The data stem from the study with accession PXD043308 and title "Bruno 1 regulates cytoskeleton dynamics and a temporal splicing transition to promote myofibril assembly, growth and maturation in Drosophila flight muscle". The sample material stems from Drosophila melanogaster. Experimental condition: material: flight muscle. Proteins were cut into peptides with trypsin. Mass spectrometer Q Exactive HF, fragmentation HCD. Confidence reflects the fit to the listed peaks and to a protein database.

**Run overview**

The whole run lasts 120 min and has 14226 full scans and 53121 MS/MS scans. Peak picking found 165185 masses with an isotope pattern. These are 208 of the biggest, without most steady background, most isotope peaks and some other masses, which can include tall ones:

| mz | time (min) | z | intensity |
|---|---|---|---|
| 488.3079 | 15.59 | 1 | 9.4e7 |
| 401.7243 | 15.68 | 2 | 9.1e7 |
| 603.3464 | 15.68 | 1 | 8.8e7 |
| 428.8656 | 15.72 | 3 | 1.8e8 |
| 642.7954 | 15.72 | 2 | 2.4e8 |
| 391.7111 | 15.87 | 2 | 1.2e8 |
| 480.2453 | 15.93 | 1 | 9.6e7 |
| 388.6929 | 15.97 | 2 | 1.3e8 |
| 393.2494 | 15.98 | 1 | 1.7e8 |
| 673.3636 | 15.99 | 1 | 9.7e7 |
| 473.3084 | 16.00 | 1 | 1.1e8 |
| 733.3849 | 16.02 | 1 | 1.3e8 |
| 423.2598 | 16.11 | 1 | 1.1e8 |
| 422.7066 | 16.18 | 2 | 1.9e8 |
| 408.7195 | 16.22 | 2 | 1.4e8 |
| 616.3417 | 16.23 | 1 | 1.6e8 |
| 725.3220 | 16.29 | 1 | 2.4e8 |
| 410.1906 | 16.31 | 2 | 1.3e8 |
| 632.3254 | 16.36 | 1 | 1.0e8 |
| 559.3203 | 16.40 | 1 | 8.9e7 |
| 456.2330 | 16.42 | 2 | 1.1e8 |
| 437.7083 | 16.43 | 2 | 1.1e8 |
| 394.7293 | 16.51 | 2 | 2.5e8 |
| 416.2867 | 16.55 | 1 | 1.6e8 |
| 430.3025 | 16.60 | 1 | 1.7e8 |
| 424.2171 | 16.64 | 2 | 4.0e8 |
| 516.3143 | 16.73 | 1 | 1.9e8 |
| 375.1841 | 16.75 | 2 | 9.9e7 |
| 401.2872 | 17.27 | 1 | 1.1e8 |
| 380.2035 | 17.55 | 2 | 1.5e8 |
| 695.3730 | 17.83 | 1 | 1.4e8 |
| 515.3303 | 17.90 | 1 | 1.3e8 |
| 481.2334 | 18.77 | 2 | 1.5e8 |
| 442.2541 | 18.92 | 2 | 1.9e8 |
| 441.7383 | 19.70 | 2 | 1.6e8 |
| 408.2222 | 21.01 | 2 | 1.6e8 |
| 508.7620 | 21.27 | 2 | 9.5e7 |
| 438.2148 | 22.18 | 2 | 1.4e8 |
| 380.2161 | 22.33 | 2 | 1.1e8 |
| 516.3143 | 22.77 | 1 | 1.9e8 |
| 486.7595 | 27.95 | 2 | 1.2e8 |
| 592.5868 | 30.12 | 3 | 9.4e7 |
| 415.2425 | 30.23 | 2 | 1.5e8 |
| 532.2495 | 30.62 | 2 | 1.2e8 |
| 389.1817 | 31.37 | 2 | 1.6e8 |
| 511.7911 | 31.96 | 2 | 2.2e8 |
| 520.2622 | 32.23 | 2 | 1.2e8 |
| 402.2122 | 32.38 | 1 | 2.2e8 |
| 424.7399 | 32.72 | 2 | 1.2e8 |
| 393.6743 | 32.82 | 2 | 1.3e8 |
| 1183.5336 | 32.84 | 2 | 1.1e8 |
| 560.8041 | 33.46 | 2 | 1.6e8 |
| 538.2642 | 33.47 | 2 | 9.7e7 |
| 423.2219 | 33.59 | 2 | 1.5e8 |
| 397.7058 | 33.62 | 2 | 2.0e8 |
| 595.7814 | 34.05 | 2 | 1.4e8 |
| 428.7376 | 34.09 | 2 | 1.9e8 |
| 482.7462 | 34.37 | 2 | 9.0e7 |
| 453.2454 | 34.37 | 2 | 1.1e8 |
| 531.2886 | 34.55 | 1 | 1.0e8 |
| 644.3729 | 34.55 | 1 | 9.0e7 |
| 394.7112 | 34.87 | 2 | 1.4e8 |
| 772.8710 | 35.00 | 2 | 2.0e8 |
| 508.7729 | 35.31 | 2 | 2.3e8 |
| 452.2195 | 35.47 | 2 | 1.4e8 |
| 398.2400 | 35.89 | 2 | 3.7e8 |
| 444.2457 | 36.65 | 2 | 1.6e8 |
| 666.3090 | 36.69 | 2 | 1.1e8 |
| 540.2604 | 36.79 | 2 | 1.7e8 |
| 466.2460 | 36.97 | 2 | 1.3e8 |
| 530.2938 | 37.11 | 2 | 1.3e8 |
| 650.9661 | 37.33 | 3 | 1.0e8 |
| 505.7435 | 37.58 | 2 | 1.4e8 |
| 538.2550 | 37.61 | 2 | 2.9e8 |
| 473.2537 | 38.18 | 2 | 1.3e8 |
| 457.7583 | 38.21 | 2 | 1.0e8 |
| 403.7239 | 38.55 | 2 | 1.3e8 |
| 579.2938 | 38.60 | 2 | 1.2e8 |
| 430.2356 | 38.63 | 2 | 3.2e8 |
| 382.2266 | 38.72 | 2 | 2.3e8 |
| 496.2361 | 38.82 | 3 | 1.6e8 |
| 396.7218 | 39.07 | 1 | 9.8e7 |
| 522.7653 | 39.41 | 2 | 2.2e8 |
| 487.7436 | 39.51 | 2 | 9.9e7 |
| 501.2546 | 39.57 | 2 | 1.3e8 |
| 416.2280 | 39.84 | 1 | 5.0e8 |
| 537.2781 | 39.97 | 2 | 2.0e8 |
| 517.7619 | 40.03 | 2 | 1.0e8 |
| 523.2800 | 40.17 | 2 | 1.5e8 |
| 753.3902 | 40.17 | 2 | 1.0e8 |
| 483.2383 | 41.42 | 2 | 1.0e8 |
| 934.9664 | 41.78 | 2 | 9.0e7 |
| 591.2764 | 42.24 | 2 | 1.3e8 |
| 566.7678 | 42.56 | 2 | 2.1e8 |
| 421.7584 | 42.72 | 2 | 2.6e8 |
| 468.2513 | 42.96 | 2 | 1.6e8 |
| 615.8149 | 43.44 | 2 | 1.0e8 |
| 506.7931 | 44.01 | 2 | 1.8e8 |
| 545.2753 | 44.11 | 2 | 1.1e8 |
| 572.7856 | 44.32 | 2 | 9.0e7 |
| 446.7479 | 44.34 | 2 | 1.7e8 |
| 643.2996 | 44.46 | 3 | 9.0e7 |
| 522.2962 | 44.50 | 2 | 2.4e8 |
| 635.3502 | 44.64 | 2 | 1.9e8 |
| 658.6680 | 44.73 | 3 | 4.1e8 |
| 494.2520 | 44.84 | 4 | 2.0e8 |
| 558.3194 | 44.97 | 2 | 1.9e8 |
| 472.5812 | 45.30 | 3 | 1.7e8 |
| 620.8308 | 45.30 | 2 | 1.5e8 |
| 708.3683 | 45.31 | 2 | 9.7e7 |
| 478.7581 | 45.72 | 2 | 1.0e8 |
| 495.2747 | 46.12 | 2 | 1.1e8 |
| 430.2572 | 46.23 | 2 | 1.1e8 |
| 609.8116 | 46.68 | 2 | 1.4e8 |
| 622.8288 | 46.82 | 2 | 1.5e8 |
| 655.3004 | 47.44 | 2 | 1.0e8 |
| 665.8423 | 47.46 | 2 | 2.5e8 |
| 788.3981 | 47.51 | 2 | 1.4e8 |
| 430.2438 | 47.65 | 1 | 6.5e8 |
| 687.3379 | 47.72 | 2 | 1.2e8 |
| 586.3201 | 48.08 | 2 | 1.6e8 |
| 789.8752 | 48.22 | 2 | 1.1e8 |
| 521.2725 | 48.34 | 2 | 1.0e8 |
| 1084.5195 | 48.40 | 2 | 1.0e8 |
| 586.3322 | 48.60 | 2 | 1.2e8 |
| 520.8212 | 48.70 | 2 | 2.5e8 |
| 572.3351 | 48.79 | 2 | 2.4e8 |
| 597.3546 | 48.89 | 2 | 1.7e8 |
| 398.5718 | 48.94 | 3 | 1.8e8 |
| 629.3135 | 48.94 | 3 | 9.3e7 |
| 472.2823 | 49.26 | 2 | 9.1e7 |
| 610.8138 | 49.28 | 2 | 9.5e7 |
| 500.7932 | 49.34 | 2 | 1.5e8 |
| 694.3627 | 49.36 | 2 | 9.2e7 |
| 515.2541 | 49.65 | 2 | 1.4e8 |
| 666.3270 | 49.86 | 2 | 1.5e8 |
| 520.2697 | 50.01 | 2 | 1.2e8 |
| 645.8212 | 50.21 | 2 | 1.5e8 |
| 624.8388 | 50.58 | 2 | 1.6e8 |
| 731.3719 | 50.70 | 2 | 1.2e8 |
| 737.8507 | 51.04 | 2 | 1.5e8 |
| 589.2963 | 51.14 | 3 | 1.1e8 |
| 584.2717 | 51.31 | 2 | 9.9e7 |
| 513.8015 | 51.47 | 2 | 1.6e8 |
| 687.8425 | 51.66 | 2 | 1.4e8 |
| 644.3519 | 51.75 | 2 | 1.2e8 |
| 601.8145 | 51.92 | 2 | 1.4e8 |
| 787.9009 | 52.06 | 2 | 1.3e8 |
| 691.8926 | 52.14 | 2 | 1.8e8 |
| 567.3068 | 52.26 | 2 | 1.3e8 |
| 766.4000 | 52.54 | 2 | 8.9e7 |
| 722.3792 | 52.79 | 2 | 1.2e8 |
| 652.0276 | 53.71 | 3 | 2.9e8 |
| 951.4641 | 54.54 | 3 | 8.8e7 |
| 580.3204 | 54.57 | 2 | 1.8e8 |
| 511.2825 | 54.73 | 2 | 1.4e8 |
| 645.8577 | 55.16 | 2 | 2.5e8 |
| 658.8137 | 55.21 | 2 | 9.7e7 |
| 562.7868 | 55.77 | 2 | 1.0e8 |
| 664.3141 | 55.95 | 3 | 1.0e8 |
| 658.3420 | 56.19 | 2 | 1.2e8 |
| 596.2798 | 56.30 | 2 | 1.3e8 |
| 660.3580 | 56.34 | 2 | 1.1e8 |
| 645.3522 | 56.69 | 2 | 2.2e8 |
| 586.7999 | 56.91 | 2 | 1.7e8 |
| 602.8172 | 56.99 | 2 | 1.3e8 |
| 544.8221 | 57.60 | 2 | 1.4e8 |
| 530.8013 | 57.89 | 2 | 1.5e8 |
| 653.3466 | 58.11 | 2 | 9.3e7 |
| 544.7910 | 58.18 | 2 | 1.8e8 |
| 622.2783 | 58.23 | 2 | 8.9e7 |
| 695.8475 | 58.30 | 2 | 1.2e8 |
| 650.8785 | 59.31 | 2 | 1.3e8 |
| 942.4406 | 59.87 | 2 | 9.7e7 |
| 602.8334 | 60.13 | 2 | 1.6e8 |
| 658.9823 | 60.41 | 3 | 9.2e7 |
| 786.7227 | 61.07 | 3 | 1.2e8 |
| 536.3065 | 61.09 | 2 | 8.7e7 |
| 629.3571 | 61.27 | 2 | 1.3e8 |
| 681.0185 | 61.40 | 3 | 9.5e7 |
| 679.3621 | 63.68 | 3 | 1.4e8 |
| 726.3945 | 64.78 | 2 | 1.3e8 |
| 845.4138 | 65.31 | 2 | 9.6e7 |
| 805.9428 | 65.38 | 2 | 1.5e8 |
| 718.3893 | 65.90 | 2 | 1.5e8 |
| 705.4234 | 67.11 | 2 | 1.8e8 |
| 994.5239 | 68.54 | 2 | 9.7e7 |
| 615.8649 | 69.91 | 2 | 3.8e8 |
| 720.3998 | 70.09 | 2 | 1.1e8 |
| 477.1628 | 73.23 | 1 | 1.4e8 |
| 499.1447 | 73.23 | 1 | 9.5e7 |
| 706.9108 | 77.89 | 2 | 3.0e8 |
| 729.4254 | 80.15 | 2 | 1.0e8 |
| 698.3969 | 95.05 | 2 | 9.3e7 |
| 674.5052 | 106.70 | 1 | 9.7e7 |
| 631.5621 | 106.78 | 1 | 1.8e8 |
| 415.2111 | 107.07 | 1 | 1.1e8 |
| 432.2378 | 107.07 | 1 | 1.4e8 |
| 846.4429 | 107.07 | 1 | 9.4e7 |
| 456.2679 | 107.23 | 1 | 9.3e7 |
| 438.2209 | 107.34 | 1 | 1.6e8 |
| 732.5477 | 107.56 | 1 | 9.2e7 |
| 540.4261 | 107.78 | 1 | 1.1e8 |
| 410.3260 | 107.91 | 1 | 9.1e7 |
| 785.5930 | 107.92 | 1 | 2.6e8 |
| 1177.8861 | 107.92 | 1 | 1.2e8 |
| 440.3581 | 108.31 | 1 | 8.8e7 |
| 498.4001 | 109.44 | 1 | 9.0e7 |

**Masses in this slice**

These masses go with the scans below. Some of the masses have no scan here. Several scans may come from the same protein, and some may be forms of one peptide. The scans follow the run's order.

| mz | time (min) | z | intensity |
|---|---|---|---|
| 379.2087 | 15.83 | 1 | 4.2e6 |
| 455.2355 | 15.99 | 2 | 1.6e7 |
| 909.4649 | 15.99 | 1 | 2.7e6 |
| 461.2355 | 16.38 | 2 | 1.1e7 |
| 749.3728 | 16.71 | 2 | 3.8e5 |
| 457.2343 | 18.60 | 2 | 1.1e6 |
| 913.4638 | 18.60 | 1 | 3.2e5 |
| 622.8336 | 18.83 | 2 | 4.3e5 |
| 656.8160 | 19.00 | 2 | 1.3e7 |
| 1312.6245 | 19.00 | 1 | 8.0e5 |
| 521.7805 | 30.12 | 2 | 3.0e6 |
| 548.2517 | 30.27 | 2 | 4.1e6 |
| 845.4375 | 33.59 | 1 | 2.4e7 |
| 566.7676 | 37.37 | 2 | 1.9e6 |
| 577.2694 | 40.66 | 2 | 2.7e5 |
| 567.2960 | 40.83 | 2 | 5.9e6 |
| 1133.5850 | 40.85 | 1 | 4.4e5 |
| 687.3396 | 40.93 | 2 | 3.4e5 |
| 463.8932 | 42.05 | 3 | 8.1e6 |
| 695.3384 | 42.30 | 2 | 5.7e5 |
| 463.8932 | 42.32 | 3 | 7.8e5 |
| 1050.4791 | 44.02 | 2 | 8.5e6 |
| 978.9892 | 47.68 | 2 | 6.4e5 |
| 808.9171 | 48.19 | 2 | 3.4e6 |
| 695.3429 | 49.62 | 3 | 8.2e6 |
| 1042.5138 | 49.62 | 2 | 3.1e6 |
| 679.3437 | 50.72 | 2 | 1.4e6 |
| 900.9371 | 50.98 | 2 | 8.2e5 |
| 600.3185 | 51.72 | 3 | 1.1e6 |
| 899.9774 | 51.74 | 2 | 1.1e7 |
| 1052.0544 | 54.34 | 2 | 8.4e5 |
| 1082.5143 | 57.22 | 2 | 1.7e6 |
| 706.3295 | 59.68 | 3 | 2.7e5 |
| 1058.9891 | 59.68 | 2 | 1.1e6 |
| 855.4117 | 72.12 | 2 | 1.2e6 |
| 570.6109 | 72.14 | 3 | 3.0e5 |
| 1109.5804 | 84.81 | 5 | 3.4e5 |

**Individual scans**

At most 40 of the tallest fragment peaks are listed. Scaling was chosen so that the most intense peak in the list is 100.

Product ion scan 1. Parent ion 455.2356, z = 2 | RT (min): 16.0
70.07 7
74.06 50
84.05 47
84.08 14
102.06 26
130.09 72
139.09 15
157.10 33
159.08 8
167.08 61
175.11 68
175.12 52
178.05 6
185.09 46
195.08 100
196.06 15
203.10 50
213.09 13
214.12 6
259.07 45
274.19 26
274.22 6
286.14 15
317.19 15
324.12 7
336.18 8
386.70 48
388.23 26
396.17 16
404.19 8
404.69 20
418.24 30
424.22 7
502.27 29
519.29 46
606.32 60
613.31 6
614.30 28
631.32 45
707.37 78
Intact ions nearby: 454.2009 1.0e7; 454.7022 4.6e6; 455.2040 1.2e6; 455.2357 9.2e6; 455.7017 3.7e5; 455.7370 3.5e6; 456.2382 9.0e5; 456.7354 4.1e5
Peak identities:
y1 +R 175.12
y3 +AA 317.19
y4 +T 418.24
y5 +T 519.29
y6 +S 606.32
y7 +T 707.37
b2 +TT 203.10
b2-18 185.09
b3-18 286.14
a1 74.06
a2 175.11
Possible sequences:
1) TTTSTTAAR (confidence 99%)
Protein: Protein transport protein Sec61 subunit beta (Sec61beta, Q7JZN0)

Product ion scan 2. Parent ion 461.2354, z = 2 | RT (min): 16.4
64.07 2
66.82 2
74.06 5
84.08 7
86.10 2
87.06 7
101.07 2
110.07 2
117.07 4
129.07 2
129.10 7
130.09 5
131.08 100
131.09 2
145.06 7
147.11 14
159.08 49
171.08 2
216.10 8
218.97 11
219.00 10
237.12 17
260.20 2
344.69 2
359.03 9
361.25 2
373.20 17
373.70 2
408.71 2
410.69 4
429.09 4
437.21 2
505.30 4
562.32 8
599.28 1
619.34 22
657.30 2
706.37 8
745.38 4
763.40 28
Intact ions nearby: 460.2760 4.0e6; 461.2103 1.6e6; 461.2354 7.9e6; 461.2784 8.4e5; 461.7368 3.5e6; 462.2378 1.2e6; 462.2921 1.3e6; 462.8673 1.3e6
Peak identities:
y1 +K 147.11
y2 +L 260.20
y3 +T 361.25
y5 +GS 505.30
y6 +G 562.32
y7 +G 619.34
y8 +S 706.37
y9 +G 763.40
b2 +SA 159.08
b3 +G 216.10
y1-18 129.10
y1-17 130.09
y8-18^2 344.69
y9-18 745.38
y9-18^2 373.20
y10-18^2 408.71
a2 131.08
internal AG-28 101.07
internal GS-28 117.07
internal AG 129.07
internal GS 145.06
imm(T) 74.06
imm(K-17) 84.08
imm(L/I) 86.10
Possible sequences:
1) SAGSGGGSTLK (confidence 99%)
Protein: Protein transport protein Sec61 subunit beta (Sec61beta, Q7JZN0)

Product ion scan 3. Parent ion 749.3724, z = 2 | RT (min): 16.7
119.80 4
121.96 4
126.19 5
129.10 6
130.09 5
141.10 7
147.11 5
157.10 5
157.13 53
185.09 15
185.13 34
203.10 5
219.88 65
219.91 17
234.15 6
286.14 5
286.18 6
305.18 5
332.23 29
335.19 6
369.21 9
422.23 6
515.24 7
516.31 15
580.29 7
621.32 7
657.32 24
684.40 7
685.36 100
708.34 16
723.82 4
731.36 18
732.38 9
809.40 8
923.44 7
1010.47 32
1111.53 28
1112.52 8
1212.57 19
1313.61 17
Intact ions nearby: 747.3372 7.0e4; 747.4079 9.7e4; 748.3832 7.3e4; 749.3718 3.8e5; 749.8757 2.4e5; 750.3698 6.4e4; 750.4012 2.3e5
Peak identities:
y1 +K 147.11
y2 +K[Carbamidomethyl] 332.23
y5 +SSD 621.32
y6 +S 708.34
y7 +T 809.40
y8 +N 923.44
y9 +S 1010.47
y10 +T 1111.53
y11 +T 1212.57
y12 +T 1313.61
y12^2 657.32
b2 +AI 185.13
b3 +T 286.18
y1-18 129.10
y1-17 130.09
b4-18 369.21
a2 157.13
internal TT-18 185.09
internal TT 203.10
Possible sequences:
1) AITTTSNTSSSDK[Carbamidomethyl]K (confidence 75%)
2) another sequence or form (confidence 25%)
Protein: Uncharacterized protein, isoform B (CG9480, A0A0B4LH29), if the peptide is right

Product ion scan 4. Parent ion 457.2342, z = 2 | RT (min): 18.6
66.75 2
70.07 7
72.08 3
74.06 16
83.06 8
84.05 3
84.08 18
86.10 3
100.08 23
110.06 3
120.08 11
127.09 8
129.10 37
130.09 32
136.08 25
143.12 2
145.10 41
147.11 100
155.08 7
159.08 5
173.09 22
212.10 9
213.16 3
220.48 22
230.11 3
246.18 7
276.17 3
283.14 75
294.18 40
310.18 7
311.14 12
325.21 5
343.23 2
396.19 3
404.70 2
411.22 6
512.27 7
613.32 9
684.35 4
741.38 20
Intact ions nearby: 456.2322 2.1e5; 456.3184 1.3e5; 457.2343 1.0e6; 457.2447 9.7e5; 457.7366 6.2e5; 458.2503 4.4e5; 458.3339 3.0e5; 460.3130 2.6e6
Peak identities:
y1 +K 147.11
y2 +Y 310.18
y3 +T 411.22
y4 +T 512.27
y5 +T 613.32
y6 +A 684.35
y7 +G 741.38
b2 +AT 173.09
b3 +G 230.11
y1-18 129.10
y1-17 130.09
b2-18 155.08
b3-18 212.10
b4-18 283.14
a2 145.10
internal TG 159.08
imm(T) 74.06
imm(K-17) 84.08
imm(Y) 136.08
Possible sequences:
1) ATGATTTYK (confidence 99%)
Protein: Uncharacterized protein, isoform B (CG9480, A0A0B4LH29)

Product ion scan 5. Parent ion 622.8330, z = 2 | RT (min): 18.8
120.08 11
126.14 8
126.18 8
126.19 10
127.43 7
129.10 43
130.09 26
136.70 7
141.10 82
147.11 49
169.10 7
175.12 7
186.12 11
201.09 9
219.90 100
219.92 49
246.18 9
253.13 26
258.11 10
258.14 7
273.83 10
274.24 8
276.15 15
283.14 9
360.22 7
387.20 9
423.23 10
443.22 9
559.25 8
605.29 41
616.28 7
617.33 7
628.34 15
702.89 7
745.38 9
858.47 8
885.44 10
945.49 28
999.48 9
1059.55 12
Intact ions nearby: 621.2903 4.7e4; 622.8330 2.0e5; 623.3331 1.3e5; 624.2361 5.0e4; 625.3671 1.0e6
Peak identities:
y1 +K 147.11
y2 +V 246.18
y3 +N 360.22
y5 +EQ 617.33
y6 +Q 745.38
y7 +L 858.47
y8 +S 945.49
y9 +N 1059.55
b3 +K[Carbamidomethyl]NS 387.20
b5 +LQ 628.34
b7 +EQ 885.44
b7^2 443.22
b8 +N 999.48
y1-18 129.10
y1-17 130.09
b2-17 283.14
Possible sequences:
1) K[Carbamidomethyl]NSLQEQNVK (confidence 80%)
2) [Carbamidomethyl]-KNSLQEQNVK (confidence 10%)
The fragments leave the site open.
Protein: Uncharacterized protein, isoform B (CG9480, A0A0B4LH29)

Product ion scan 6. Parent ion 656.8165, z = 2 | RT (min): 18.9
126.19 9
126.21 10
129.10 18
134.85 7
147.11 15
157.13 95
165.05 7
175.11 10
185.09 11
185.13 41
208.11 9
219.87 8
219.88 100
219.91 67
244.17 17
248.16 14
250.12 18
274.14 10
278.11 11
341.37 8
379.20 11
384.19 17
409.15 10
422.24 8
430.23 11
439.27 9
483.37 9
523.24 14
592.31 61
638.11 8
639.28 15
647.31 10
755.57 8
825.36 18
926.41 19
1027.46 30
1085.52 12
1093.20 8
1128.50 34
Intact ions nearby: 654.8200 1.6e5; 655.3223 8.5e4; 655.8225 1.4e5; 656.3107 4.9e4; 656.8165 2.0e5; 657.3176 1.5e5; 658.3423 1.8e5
Peak identities:
y1 +K 147.11
y5 523.24
y8 +SNT 825.36
y9 +T 926.41
y10 +T 1027.46
y11 +T 1128.50
b2 +AI 185.13
y1-18 129.10
a2 157.13
Possible sequences:
1) AITTTSNTSSSDK (confidence 99%)
Protein: Uncharacterized protein, isoform B (CG9480, A0A0B4LH29)

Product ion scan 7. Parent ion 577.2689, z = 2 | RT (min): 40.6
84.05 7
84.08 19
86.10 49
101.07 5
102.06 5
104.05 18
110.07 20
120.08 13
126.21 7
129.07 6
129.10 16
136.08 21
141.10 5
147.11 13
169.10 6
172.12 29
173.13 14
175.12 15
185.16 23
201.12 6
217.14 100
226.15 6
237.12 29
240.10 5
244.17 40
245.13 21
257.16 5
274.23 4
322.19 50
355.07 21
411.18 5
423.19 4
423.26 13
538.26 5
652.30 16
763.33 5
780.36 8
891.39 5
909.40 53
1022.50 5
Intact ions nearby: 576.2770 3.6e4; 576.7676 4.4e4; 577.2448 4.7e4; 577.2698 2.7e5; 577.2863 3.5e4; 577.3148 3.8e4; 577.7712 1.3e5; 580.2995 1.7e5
Peak identities:
y1 +R 175.12
y2 +F 322.19
y4 +TD 538.26
y5 +N 652.30
y6 +Q 780.36
y7 +E 909.40
y8 +I 1022.50
b2 +MI 245.13
y6-17 763.33
y7-18 891.39
a2 217.14
imm(E-18) 84.05
imm(L/I) 86.10
imm(Q) 101.07
imm(E) 102.06
imm(M) 104.05
imm(F) 120.08
Possible sequences:
1) MIEQNTDFR (confidence 99%)
Protein: Golgi complex-localized glycoprotein 1, isoform B (Glg1, M9PIG4)

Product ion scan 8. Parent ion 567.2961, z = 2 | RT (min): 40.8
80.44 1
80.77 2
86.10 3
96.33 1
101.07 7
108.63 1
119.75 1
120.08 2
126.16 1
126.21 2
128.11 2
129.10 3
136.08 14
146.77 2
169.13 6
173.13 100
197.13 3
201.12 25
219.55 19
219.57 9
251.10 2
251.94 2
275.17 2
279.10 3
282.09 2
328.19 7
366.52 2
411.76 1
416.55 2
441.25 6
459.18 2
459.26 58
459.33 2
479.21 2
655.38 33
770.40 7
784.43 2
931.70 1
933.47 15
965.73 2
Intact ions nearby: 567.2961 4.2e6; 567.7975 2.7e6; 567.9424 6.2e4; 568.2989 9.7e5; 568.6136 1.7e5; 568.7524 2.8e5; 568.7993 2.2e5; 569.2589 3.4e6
Peak identities:
y2 +QK 275.17
y4 +PS 459.26
y6 +PV 655.38
y6^2 328.19
y7 +D 770.40
y8 +Y 933.47
b2 +TV 201.12
b4 +YD 479.21
y1-18 129.10
y4-18 441.25
a2 173.13
internal PV-28 169.13
internal PV 197.13
internal YD-28 251.10
internal YD 279.10
imm(Q) 101.07
imm(Y) 136.08
Possible sequences:
1) TVYDPVPSQK (confidence 99%)
Protein: Uncharacterized protein, isoform B (CG9480, A0A0B4LH29)

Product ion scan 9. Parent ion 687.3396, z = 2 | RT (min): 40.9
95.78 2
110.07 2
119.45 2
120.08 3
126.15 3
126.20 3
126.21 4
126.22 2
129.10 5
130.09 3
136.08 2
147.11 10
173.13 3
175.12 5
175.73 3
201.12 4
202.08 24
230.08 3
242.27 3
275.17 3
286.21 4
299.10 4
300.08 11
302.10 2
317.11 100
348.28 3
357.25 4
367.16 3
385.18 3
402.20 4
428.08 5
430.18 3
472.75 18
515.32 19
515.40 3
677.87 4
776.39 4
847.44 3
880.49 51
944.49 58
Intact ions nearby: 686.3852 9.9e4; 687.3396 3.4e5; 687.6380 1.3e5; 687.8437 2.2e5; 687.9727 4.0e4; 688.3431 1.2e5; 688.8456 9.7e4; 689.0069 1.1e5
Peak identities:
y1 +K 147.11
y5 515.32
y7 +NM[Oxidation] 776.39
y8 +A 847.44
y9 +P 944.49
y9^2 472.75
b2 +SN 202.08
b3 +D 317.11
y1-18 129.10
y1-17 130.09
y9-64 880.49
b3-18 299.10
b3-17 300.08
internal SL-28 173.13
internal SL 201.12
internal ND 230.08
Possible sequences:
1) SNDLPANM[Oxidation]PASLK (confidence 99%)
Protein: Sodium/potassium-transporting ATPase subunit beta-2 (nrv2, Q24048)

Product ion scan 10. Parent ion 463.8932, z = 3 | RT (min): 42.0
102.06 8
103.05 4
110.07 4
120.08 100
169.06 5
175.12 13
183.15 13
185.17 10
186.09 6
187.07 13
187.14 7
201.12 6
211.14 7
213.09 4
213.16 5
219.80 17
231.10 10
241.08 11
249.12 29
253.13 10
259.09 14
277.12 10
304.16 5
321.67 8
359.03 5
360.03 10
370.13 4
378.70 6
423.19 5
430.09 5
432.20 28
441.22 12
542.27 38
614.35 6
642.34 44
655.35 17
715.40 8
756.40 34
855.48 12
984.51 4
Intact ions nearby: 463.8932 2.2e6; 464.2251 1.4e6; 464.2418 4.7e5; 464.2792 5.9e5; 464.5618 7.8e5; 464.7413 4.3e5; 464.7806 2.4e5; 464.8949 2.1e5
Peak identities:
y1 +R 175.12
y2 +E 304.16
y3 +H 441.22
y4 +T 542.27
y5 +I 655.35
y6 +T 756.40
y6^2 378.70
y7 +V 855.48
y8 +E 984.51
b2 +FE 277.12
a2 249.12
internal VT 201.12
internal EE-28 231.10
internal EE-18 241.08
internal EE 259.09
imm(E) 102.06
imm(H) 110.07
imm(F) 120.08
Possible sequences:
1) FEEEVTITHER (confidence 99%)
Protein: Uncharacterized protein, isoform B (CG9480, A0A0B4LH29)

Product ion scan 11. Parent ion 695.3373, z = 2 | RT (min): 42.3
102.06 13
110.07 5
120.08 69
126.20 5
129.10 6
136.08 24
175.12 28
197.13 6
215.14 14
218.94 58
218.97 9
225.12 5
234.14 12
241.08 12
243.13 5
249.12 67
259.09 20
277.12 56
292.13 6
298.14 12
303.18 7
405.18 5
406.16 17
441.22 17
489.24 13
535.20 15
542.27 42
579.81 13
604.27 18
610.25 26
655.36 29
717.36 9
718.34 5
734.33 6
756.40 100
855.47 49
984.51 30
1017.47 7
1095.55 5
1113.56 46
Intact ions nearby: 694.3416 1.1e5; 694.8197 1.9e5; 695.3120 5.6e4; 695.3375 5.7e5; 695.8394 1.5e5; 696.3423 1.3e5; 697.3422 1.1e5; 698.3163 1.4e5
The same neutral mass as scan 10, at another charge and at about the same time. Recurring here: that scan's b2, y1, y3, y4, y5, y6, y7 and y8.
Peak identities:
y1 +R 175.12
y3 +HE 441.22
y4 +T 542.27
y5 +I 655.36
y6 +T 756.40
y7 +V 855.47
y8 +E 984.51
y9 +E 1113.56
b2 +FE 277.12
b3 +E 406.16
b4 +E 535.20
y9-18 1095.55
a2 249.12
internal TI-18 197.13
internal TI 215.14
internal EE-18 241.08
internal EE 259.09
imm(E) 102.06
imm(H) 110.07
imm(F) 120.08
Possible sequences:
1) FEEEVTITHER (confidence 99%)
Protein: Uncharacterized protein, isoform B (CG9480, A0A0B4LH29)

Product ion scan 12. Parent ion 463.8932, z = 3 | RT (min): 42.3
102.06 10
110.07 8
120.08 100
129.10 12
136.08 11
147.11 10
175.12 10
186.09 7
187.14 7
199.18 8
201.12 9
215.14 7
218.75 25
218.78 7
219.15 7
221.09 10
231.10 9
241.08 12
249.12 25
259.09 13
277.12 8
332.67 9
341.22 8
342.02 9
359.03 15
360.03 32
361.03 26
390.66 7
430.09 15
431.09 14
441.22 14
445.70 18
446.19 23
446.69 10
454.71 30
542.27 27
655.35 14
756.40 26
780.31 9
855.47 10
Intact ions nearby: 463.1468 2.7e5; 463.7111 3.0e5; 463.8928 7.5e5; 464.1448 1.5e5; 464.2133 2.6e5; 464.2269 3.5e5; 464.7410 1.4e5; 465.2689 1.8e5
Same precursor as scan 10 and at about the same time. Recurring here: scan 10's b2, y1, y3, y4, y5, y6 and y7.
Peak identities:
y1 +R 175.12
y3 +HE 441.22
y4 +T 542.27
y5 +I 655.35
y6 +T 756.40
y7 +V 855.47
b2 +FE 277.12
a2 249.12
imm(E) 102.06
imm(H) 110.07
imm(F) 120.08
Possible sequences:
1) FEEEVTITHER (confidence 99%)
Protein: Uncharacterized protein, isoform B (CG9480, A0A0B4LH29)

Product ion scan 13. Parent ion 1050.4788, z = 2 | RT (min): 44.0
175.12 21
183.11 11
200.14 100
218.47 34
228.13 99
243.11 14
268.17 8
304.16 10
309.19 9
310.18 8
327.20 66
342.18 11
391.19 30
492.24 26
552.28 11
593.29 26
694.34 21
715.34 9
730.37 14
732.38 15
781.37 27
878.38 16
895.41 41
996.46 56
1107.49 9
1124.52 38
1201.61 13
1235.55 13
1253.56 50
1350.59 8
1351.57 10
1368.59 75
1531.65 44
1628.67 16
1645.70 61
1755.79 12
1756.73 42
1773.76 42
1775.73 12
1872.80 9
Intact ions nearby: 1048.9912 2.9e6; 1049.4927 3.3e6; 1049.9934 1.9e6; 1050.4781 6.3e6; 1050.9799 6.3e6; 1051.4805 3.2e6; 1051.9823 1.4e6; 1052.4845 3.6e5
Peak identities:
y1 +R 175.12
y2 +E 304.16
y3 +S 391.19
y4 +T 492.24
y5 +T 593.29
y6 +T 694.34
y7 +S 781.37
y8 +N 895.41
y9 +T 996.46
y10 +Q 1124.52
y11 +E 1253.56
y12 +D 1368.59
y13 +Y 1531.65
y14 +N 1645.70
y15 +Q 1773.76
b2 +NL 228.13
b3 +V 327.20
y8-17 878.38
y10-17 1107.49
y11-18 1235.55
y12-18 1350.59
y12-17 1351.57
y14-17 1628.67
y15-17 1756.73
b3-18 309.19
b3-17 310.18
b5-17 552.28
b6-17 715.34
a2 200.14
internal QN 243.11
internal VQN 342.18
Possible sequences:
1) NLVQNYDEQTNSTTTSER (confidence 99%)
Protein: Uncharacterized protein, isoform B (CG9480, A0A0B4LH29)

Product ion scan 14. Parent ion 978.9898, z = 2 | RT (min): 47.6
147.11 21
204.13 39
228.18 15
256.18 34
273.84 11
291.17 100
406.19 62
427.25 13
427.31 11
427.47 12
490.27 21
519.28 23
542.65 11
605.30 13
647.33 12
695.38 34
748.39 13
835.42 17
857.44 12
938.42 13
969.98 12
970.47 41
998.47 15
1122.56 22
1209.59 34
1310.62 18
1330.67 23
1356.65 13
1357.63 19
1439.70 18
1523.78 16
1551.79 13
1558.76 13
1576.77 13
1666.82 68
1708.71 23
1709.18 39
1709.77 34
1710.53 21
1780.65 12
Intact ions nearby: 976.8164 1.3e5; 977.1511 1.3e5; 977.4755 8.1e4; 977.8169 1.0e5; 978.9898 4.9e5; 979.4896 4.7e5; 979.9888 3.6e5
Peak identities:
y1 +K 147.11
y2 +G 204.13
y3 +S 291.17
y4 +D 406.19
y5 +L 519.28
y6 +Q 647.33
y7 +T 748.39
y8 +S 835.42
y9 +Y 998.47
b2 +RV 256.18
b7 695.38
b10 +YTY 1122.56
b11 +S 1209.59
b11^2 605.30
b12 +T 1310.62
b14 +QL 1551.79
b15 +D 1666.82
a2 228.18
p-18^2 969.98
p-17^2 970.47
Possible sequences:
1) RVPGGVEYTYSTQLDSGK (confidence 99%)
Protein: Uncharacterized protein, isoform B (CG9480, A0A0B4LH29)

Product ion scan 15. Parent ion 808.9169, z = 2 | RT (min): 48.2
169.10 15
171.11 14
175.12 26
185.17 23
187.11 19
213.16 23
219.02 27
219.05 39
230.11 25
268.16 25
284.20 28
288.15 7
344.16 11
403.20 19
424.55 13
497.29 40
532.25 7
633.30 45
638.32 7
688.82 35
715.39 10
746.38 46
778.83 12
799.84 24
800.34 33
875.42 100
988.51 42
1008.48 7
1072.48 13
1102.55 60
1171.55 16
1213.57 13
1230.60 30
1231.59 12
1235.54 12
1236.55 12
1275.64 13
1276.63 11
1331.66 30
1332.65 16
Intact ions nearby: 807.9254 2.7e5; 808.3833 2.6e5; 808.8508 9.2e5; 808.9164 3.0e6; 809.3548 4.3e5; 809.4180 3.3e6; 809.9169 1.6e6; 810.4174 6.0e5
Peak identities:
y1 +R 175.12
y3 +NN 403.20
y4 +E 532.25
y5 +T 633.30
y6 +I 746.38
y7 +E 875.42
y8 +I 988.51
y9 +N 1102.55
y10 +Q 1230.60
y11 +T 1331.66
b2 +VS 187.11
y10-17 1213.57
b2-18 169.10
b3-18 268.16
internal TQ 230.11
internal SVT 288.15
internal TQN 344.16
Possible sequences:
1) VSVTQNIEITENNR (confidence 99%)
Protein: Uncharacterized protein, isoform B (CG9480, A0A0B4LH29)
Further peaks fit a co-eluting peptide: VALVYGQM[Oxidation]NEPPGAR (2+), giving b2 171.11, b3 284.20, y5 497.29, y10 1072.48, y11 1235.54

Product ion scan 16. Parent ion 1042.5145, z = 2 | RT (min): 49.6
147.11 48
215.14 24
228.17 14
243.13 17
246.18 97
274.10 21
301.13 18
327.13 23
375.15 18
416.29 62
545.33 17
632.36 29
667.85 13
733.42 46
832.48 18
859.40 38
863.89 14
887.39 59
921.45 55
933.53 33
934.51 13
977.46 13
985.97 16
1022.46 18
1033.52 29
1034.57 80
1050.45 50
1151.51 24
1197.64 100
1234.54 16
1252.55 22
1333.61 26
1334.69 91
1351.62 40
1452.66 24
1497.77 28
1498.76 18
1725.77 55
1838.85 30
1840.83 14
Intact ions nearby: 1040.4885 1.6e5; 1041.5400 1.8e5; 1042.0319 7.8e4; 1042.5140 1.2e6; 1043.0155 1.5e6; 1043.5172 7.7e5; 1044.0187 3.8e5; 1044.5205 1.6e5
Peak identities:
y1 +K 147.11
y2 +V 246.18
y4 +GI 416.29
y5 +E 545.33
y6 +S 632.36
y7 +T 733.42
y8 +V 832.48
y9 +T 933.53
y10 +T 1034.57
y11 +Y 1197.64
y12 +H 1334.69
y12^2 667.85
y13 +Y 1497.77
y17^2 921.45
y18^2 +E 985.97
b2 +IE 243.13
b8 887.39
b9 +Y 1050.45
b10 +T 1151.51
b11 +T 1252.55
b12 +V 1351.62
b13 +T 1452.66
b16 +SEG 1725.77
b17 +I 1838.85
y2-18 228.17
y18-17^2 977.46
b11-18 1234.54
b12-18 1333.61
a2 215.14
a8 859.40
a9 1022.46
p-18^2 1033.52
internal SEG 274.10
internal YH 301.13
internal TSEG 375.15
Possible sequences:
1) IEGGTEYHYTTVTSEGIVK (confidence 99%)
Protein: Uncharacterized protein, isoform B (CG9480, A0A0B4LH29)

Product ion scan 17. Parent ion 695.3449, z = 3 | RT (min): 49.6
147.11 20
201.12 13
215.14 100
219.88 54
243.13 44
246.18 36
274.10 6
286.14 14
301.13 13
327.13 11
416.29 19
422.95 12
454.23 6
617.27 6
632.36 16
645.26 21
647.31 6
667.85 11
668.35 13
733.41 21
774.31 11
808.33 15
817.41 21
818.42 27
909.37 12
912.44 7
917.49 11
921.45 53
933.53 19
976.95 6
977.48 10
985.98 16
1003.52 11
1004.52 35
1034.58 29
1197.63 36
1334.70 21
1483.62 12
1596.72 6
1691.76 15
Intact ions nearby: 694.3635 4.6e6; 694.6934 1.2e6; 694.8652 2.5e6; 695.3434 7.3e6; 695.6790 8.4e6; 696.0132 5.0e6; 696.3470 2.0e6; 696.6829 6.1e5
The same neutral mass as scan 16, in a different charge state and at about the same time. Recurring here: that scan's y7, y9, y10, y11, y12, y12^2, y17^2 and y18^2.
Peak identities:
y1 +K 147.11
y2 +V 246.18
y4 +GI 416.29
y6 +SE 632.36
y7 +T 733.41
y9 +TV 933.53
y10 +T 1034.58
y11 +Y 1197.63
y12 +H 1334.70
y12^2 667.85
y17^2 921.45
y18^2 +E 985.98
b2 +IE 243.13
y17-18^2 912.44
a2 215.14
internal TV 201.12
internal SEG 274.10
internal YH 301.13
y12^2+i 668.35
Possible sequences:
1) IEGGTEYHYTTVTSEGIVK (confidence 99%)
Protein: Uncharacterized protein, isoform B (CG9480, A0A0B4LH29)

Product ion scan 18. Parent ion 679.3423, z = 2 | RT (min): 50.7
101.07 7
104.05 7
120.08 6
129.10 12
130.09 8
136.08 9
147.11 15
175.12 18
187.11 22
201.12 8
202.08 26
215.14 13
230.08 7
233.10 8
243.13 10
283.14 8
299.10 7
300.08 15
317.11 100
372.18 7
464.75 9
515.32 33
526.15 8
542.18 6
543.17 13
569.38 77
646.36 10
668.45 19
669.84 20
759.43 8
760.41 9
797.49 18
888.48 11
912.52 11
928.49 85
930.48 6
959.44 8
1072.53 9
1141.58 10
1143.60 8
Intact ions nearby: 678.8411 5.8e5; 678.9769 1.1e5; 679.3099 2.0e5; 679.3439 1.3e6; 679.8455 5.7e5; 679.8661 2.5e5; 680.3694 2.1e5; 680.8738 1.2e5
Against scan 9, the neutral mass is about 15.99 Da lighter. Recurring here: scan 9's b2, b3, y1 and y5. Moved by the same mass, divided by the ion's charge: that scan's y7 to 760.41, y9 to 928.49, y9^2 to 464.75.
Peak identities:
y1 +K 147.11
y5 515.32
y6 +M 646.36
y7 +N 760.41
y9 +PA 928.49
y9^2 464.75
b2 +SN 202.08
b3 +D 317.11
y1-18 129.10
y1-17 130.09
b3-18 299.10
b3-17 300.08
internal SL 201.12
internal ND 230.08
internal PAN 283.14
imm(M) 104.05
Possible sequences:
1) SNDLPANMPASLK (confidence 99%)
Protein: Sodium/potassium-transporting ATPase subunit beta-2 (nrv2, Q24048)

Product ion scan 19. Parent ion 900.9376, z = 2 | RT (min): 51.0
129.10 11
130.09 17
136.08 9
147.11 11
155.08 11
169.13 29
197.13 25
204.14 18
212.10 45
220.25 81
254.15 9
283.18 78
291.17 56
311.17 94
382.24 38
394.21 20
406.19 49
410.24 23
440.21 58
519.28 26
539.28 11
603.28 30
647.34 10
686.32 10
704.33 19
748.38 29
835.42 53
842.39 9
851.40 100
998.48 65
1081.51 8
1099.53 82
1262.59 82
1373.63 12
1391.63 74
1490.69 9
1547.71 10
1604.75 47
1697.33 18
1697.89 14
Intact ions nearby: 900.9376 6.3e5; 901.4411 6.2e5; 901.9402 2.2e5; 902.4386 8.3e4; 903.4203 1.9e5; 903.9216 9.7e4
Relative to scan 14, this peptide measures about 156.10 Da lighter. The peaks in common include that scan's y2, y3, y4, y5, y6, y7, y8 and y9. Shifted by that mass: scan 14's b7 to 539.28 (b6 here).
Peak identities:
y1 +K 147.11
y2 +G 204.14
y3 +S 291.17
y4 +D 406.19
y5 +L 519.28
y6 +Q 647.34
y7 +T 748.38
y8 +S 835.42
y9 +Y 998.48
y10 +T 1099.53
y11 +Y 1262.59
y12 +E 1391.63
y13 +V 1490.69
y14 +G 1547.71
y15 +G 1604.75
y16^2 +P 851.40
b2 +VP 197.13
b3 +G 254.15
b4 +G 311.17
b5 +V 410.24
b6 +E 539.28
y1-18 129.10
y1-17 130.09
y10-18 1081.51
y12-18 1373.63
a2 169.13
a4 283.18
a5 382.24
internal PG 155.08
internal PGG 212.10
internal PGGVE 440.21
internal PGGVEY 603.28
imm(Y) 136.08
Possible sequences:
1) VPGGVEYTYSTQLDSGK (confidence 99%)
Protein: Uncharacterized protein, isoform B (CG9480, A0A0B4LH29)

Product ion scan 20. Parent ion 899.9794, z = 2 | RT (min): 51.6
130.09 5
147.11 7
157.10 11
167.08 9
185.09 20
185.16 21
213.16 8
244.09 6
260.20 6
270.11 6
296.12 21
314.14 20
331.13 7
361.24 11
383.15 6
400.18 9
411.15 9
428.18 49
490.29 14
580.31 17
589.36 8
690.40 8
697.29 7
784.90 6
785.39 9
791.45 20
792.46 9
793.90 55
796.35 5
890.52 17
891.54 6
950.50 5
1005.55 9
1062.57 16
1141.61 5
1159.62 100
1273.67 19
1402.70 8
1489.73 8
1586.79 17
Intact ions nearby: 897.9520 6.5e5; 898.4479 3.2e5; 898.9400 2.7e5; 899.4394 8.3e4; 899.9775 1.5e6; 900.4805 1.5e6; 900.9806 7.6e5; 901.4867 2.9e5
Peak identities:
y1 +K 147.11
y2 +I 260.20
y3 +T 361.24
y4 +E 490.29
y5 +V 589.36
y6 +T 690.40
y7 +T 791.45
y8 +V 890.52
y9 +D 1005.55
y10 +G 1062.57
y11 +P 1159.62
y11^2 580.31
y12 +N 1273.67
y13 +E 1402.70
y14 +S 1489.73
y15 +P 1586.79
y15^2 793.90
b2 +IV 213.16
y1-17 130.09
y11-18 1141.61
y15-18^2 784.90
y15-17^2 785.39
a2 185.16
internal PS-28 157.10
internal PS-18 167.08
internal PS 185.09
internal EN 244.09
internal PGD 270.11
internal PSE-18 296.12
internal PSE 314.14
internal SEN 331.13
internal PSEN 428.18
Possible sequences:
1) IVPSENPGDVTTVETIK (confidence 99%)
Protein: Uncharacterized protein, isoform B (CG9480, A0A0B4LH29)

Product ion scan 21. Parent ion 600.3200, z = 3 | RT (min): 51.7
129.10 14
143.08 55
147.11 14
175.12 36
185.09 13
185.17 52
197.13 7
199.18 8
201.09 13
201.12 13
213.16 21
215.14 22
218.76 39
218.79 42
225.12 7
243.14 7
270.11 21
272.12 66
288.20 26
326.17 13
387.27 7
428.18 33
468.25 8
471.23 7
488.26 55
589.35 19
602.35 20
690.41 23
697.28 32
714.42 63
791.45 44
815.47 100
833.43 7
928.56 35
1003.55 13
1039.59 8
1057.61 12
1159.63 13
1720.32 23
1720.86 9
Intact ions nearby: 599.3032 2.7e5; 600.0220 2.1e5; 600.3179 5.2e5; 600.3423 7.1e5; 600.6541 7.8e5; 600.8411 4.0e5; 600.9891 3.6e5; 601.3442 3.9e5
Same neutral mass as scan 20, at another charge and at about the same time. The peaks in common include scan 20's b2, y1, y5, y6, y7 and y11.
Peak identities:
y1 +K 147.11
y5 589.35
y6 +T 690.41
y7 +T 791.45
y11 1159.63
b2 +IV 213.16
y1-18 129.10
a2 185.17
Possible sequences:
1) IVPSENPGDVTTVETIK (confidence 90%)
Protein: Uncharacterized protein, isoform B (CG9480, A0A0B4LH29)
Further peaks fit a co-eluting peptide: AAELTLLNAQR (2+), giving b2 143.08, y1 175.12, b3 272.12, y4 488.26, y6 714.42, y7 815.47, y8 928.56

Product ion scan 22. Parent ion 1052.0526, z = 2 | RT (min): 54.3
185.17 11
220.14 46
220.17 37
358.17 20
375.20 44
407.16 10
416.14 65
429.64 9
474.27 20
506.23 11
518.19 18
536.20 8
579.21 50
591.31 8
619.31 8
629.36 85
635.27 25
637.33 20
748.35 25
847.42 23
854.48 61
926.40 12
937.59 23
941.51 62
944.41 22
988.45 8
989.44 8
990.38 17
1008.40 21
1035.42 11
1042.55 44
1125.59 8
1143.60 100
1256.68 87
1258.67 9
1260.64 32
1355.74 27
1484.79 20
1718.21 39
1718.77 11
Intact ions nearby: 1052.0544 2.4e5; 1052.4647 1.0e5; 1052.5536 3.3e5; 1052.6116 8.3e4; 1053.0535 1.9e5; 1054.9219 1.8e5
Peak identities:
y6 629.36
y8 +PQ 854.48
y9 +S 941.51
y10 +T 1042.55
y11 +T 1143.60
y12 +I 1256.68
y13 +V 1355.74
y14 +E 1484.79
b6 619.31
b7 +E 748.35
b8 +V 847.42
y11-18 1125.59
a2 185.17
internal EGGY 407.16
Possible sequences:
1) VIEGGYEVITTSPQPNGTIK (confidence 90%)
Protein: Uncharacterized protein, isoform B (CG9480, A0A0B4LH29)

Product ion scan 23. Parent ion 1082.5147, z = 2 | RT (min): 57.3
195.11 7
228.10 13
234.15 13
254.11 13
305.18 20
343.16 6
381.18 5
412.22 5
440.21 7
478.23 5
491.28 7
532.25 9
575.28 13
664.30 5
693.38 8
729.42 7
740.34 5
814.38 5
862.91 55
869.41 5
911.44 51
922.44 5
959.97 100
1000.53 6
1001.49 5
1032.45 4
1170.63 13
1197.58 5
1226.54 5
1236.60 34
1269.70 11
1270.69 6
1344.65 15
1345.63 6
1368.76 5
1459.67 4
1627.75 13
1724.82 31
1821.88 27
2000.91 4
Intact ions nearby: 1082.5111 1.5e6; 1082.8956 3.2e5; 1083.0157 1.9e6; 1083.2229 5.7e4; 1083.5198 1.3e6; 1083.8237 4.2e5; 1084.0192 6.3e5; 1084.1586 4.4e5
Peak identities:
y2 +SK 234.15
y3 +A 305.18
y5 +SV 491.28
y7 +TT 693.38
y9 +ND 922.44
y11 +FQ 1197.58
y12 +F 1344.65
y13 +D 1459.67
y15 +PA 1627.75
y15^2 814.38
y16 +P 1724.82
y16^2 862.91
y17 +P 1821.88
y17^2 911.44
y18^2 +P 959.97
b4 343.16
b5 +P 440.21
y12-17^2 664.30
b3-18 228.10
b20-17 2000.91
a5 412.22
internal PP 195.11
internal PPAD 381.18
internal PPPAD 478.23
internal PPPPAD 575.28
Possible sequences:
1) SSAPPPPADFFQNDTTSVASK (confidence 99%)
Protein: Uncharacterized protein, isoform B (CG9480, A0A0B4LH29)

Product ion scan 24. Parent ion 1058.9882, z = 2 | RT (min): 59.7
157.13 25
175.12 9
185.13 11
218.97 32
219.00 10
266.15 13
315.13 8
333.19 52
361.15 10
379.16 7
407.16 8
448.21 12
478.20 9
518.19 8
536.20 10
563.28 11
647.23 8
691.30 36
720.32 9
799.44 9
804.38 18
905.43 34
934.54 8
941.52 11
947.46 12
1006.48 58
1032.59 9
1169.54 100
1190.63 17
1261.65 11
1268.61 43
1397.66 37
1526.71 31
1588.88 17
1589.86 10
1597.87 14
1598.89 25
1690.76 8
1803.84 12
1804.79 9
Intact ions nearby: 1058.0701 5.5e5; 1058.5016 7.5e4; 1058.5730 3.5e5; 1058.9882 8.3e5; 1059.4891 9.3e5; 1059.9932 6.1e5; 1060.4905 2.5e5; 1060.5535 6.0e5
Peak identities:
y1 +R 175.12
y3 +GT 333.19
y4 +D 448.21
y6 +NE 691.30
y7 +I 804.38
y8 +T 905.43
y9 +T 1006.48
y10 +Y 1169.54
y11 +V 1268.61
y12 +E 1397.66
y13 +E 1526.71
b2 +AI 185.13
b7 720.32
a2 157.13
internal EGGY 407.16
Possible sequences:
1) AIEGGYEEVYTTINEDGTR (confidence 99%)
Protein: Uncharacterized protein, isoform B (CG9480, A0A0B4LH29)

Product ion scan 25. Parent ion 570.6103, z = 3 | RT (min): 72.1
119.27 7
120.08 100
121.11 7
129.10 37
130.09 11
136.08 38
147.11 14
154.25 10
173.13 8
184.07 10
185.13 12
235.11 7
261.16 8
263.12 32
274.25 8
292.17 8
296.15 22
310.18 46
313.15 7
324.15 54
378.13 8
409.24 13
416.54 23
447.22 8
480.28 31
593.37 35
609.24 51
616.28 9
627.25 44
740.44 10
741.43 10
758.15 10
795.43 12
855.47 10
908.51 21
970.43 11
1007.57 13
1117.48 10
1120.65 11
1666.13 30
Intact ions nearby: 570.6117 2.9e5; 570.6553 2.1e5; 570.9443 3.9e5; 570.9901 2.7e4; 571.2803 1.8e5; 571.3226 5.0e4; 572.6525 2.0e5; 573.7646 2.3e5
Peak identities:
y1 +K 147.11
y2 +Y 310.18
y3 +V 409.24
y4 +A 480.28
y5 +L 593.37
y6 +F 740.44
y7 +D 855.47
b2 +HW 324.15
b5 +TDS 627.25
y1-18 129.10
y1-17 130.09
y2-18 292.17
b5-18 609.24
a2 296.15
internal LA 185.13
internal FL 261.16
internal DDF 378.13
imm(F) 120.08
imm(Y) 136.08
Possible sequences:
1) HWTDSLDDFLAVYK (confidence 99%)
Protein: Sodium/potassium-transporting ATPase subunit beta-2 (nrv2, Q24048)

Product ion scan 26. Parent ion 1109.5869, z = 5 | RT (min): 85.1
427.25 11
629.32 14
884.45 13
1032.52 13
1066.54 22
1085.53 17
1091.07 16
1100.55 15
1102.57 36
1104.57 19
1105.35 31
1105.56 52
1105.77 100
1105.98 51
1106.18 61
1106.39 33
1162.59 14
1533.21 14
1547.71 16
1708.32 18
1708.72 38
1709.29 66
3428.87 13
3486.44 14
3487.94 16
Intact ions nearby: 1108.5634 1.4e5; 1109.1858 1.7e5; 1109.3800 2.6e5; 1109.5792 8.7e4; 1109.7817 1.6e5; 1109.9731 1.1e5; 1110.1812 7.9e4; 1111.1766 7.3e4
Peak identities: no ion series assigned
Possible sequences: unassigned

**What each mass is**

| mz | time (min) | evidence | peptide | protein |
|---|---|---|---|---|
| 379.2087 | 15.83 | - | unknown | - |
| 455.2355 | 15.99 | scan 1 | TTTSTTAAR | Sec61beta |
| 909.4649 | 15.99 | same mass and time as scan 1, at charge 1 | TTTSTTAAR | Sec61beta |
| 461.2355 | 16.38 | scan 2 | SAGSGGGSTLK | Sec61beta |
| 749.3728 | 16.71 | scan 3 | AITTTSNTSSSDK[Carbamidomethyl]K (uncertain) | Uncharacterized protein, isoform B (A0A0B4LH29), if the peptide is right |
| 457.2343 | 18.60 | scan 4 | ATGATTTYK | Uncharacterized protein, isoform B (A0A0B4LH29) |
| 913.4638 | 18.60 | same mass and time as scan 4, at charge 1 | ATGATTTYK | Uncharacterized protein, isoform B (A0A0B4LH29) |
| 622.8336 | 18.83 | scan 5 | K[Carbamidomethyl]NSLQEQNVK (site uncertain) | Uncharacterized protein, isoform B (A0A0B4LH29) |
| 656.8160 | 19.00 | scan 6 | AITTTSNTSSSDK | Uncharacterized protein, isoform B (A0A0B4LH29) |
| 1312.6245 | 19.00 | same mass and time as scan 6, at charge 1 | AITTTSNTSSSDK | Uncharacterized protein, isoform B (A0A0B4LH29) |
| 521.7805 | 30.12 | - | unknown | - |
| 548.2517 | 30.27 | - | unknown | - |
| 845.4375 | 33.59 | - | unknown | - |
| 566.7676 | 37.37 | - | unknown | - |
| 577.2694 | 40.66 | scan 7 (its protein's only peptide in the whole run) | MIEQNTDFR | Glg1 (rests on one peptide) |
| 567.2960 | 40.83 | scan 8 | TVYDPVPSQK | Uncharacterized protein, isoform B (A0A0B4LH29) |
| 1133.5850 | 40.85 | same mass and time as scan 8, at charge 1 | TVYDPVPSQK | Uncharacterized protein, isoform B (A0A0B4LH29) |
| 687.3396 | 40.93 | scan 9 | SNDLPANM[Oxidation]PASLK | nrv2 |
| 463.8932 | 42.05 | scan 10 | FEEEVTITHER | Uncharacterized protein, isoform B (A0A0B4LH29) |
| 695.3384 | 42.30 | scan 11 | FEEEVTITHER | Uncharacterized protein, isoform B (A0A0B4LH29) |
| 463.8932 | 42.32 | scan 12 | FEEEVTITHER | Uncharacterized protein, isoform B (A0A0B4LH29) |
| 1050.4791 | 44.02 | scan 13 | NLVQNYDEQTNSTTTSER | Uncharacterized protein, isoform B (A0A0B4LH29) |
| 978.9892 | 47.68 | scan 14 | RVPGGVEYTYSTQLDSGK | Uncharacterized protein, isoform B (A0A0B4LH29) |
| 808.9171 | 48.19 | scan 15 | VSVTQNIEITENNR | Uncharacterized protein, isoform B (A0A0B4LH29) |
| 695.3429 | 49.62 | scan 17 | IEGGTEYHYTTVTSEGIVK | Uncharacterized protein, isoform B (A0A0B4LH29) |
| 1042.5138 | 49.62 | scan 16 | IEGGTEYHYTTVTSEGIVK | Uncharacterized protein, isoform B (A0A0B4LH29) |
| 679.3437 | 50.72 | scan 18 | SNDLPANMPASLK | nrv2 |
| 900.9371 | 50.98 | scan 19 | VPGGVEYTYSTQLDSGK | Uncharacterized protein, isoform B (A0A0B4LH29) |
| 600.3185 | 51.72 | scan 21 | IVPSENPGDVTTVETIK | Uncharacterized protein, isoform B (A0A0B4LH29) |
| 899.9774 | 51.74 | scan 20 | IVPSENPGDVTTVETIK | Uncharacterized protein, isoform B (A0A0B4LH29) |
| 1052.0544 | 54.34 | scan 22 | VIEGGYEVITTSPQPNGTIK | Uncharacterized protein, isoform B (A0A0B4LH29) |
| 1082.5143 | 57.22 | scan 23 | SSAPPPPADFFQNDTTSVASK | Uncharacterized protein, isoform B (A0A0B4LH29) |
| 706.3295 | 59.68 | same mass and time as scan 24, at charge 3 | AIEGGYEEVYTTINEDGTR | Uncharacterized protein, isoform B (A0A0B4LH29) |
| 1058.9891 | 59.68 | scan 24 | AIEGGYEEVYTTINEDGTR | Uncharacterized protein, isoform B (A0A0B4LH29) |
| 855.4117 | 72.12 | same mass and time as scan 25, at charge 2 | HWTDSLDDFLAVYK | nrv2 |
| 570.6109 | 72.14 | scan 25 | HWTDSLDDFLAVYK | nrv2 |
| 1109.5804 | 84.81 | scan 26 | unknown | - |

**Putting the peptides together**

- Scans 1 and 2: 2 peptides of Protein transport protein Sec61 subunit beta (Sec61beta, Q7JZN0). These scans cover residues 25-35 and 39-47 of its 100 residues.
- Scans 4, 5, 6, 8, 10, 11, 12, 13, 14, 15, 16, 17, 19, 20, 21, 22, 23 and 24: 14 peptides of Uncharacterized protein, isoform B (CG9480, A0A0B4LH29). These scans cover residues 24-52, 99-117, 172-189, 191-204, 208-230, 238-276, 328-363, 368-377 and 417-427 of its 440 residues. Scan 3 may belong here too.
- Scans 9, 18 and 25: 2 peptides of Sodium/potassium-transporting ATPase subunit beta-2 (nrv2, Q24048). These scans cover residues 125-138 and 208-220 of its 323 residues.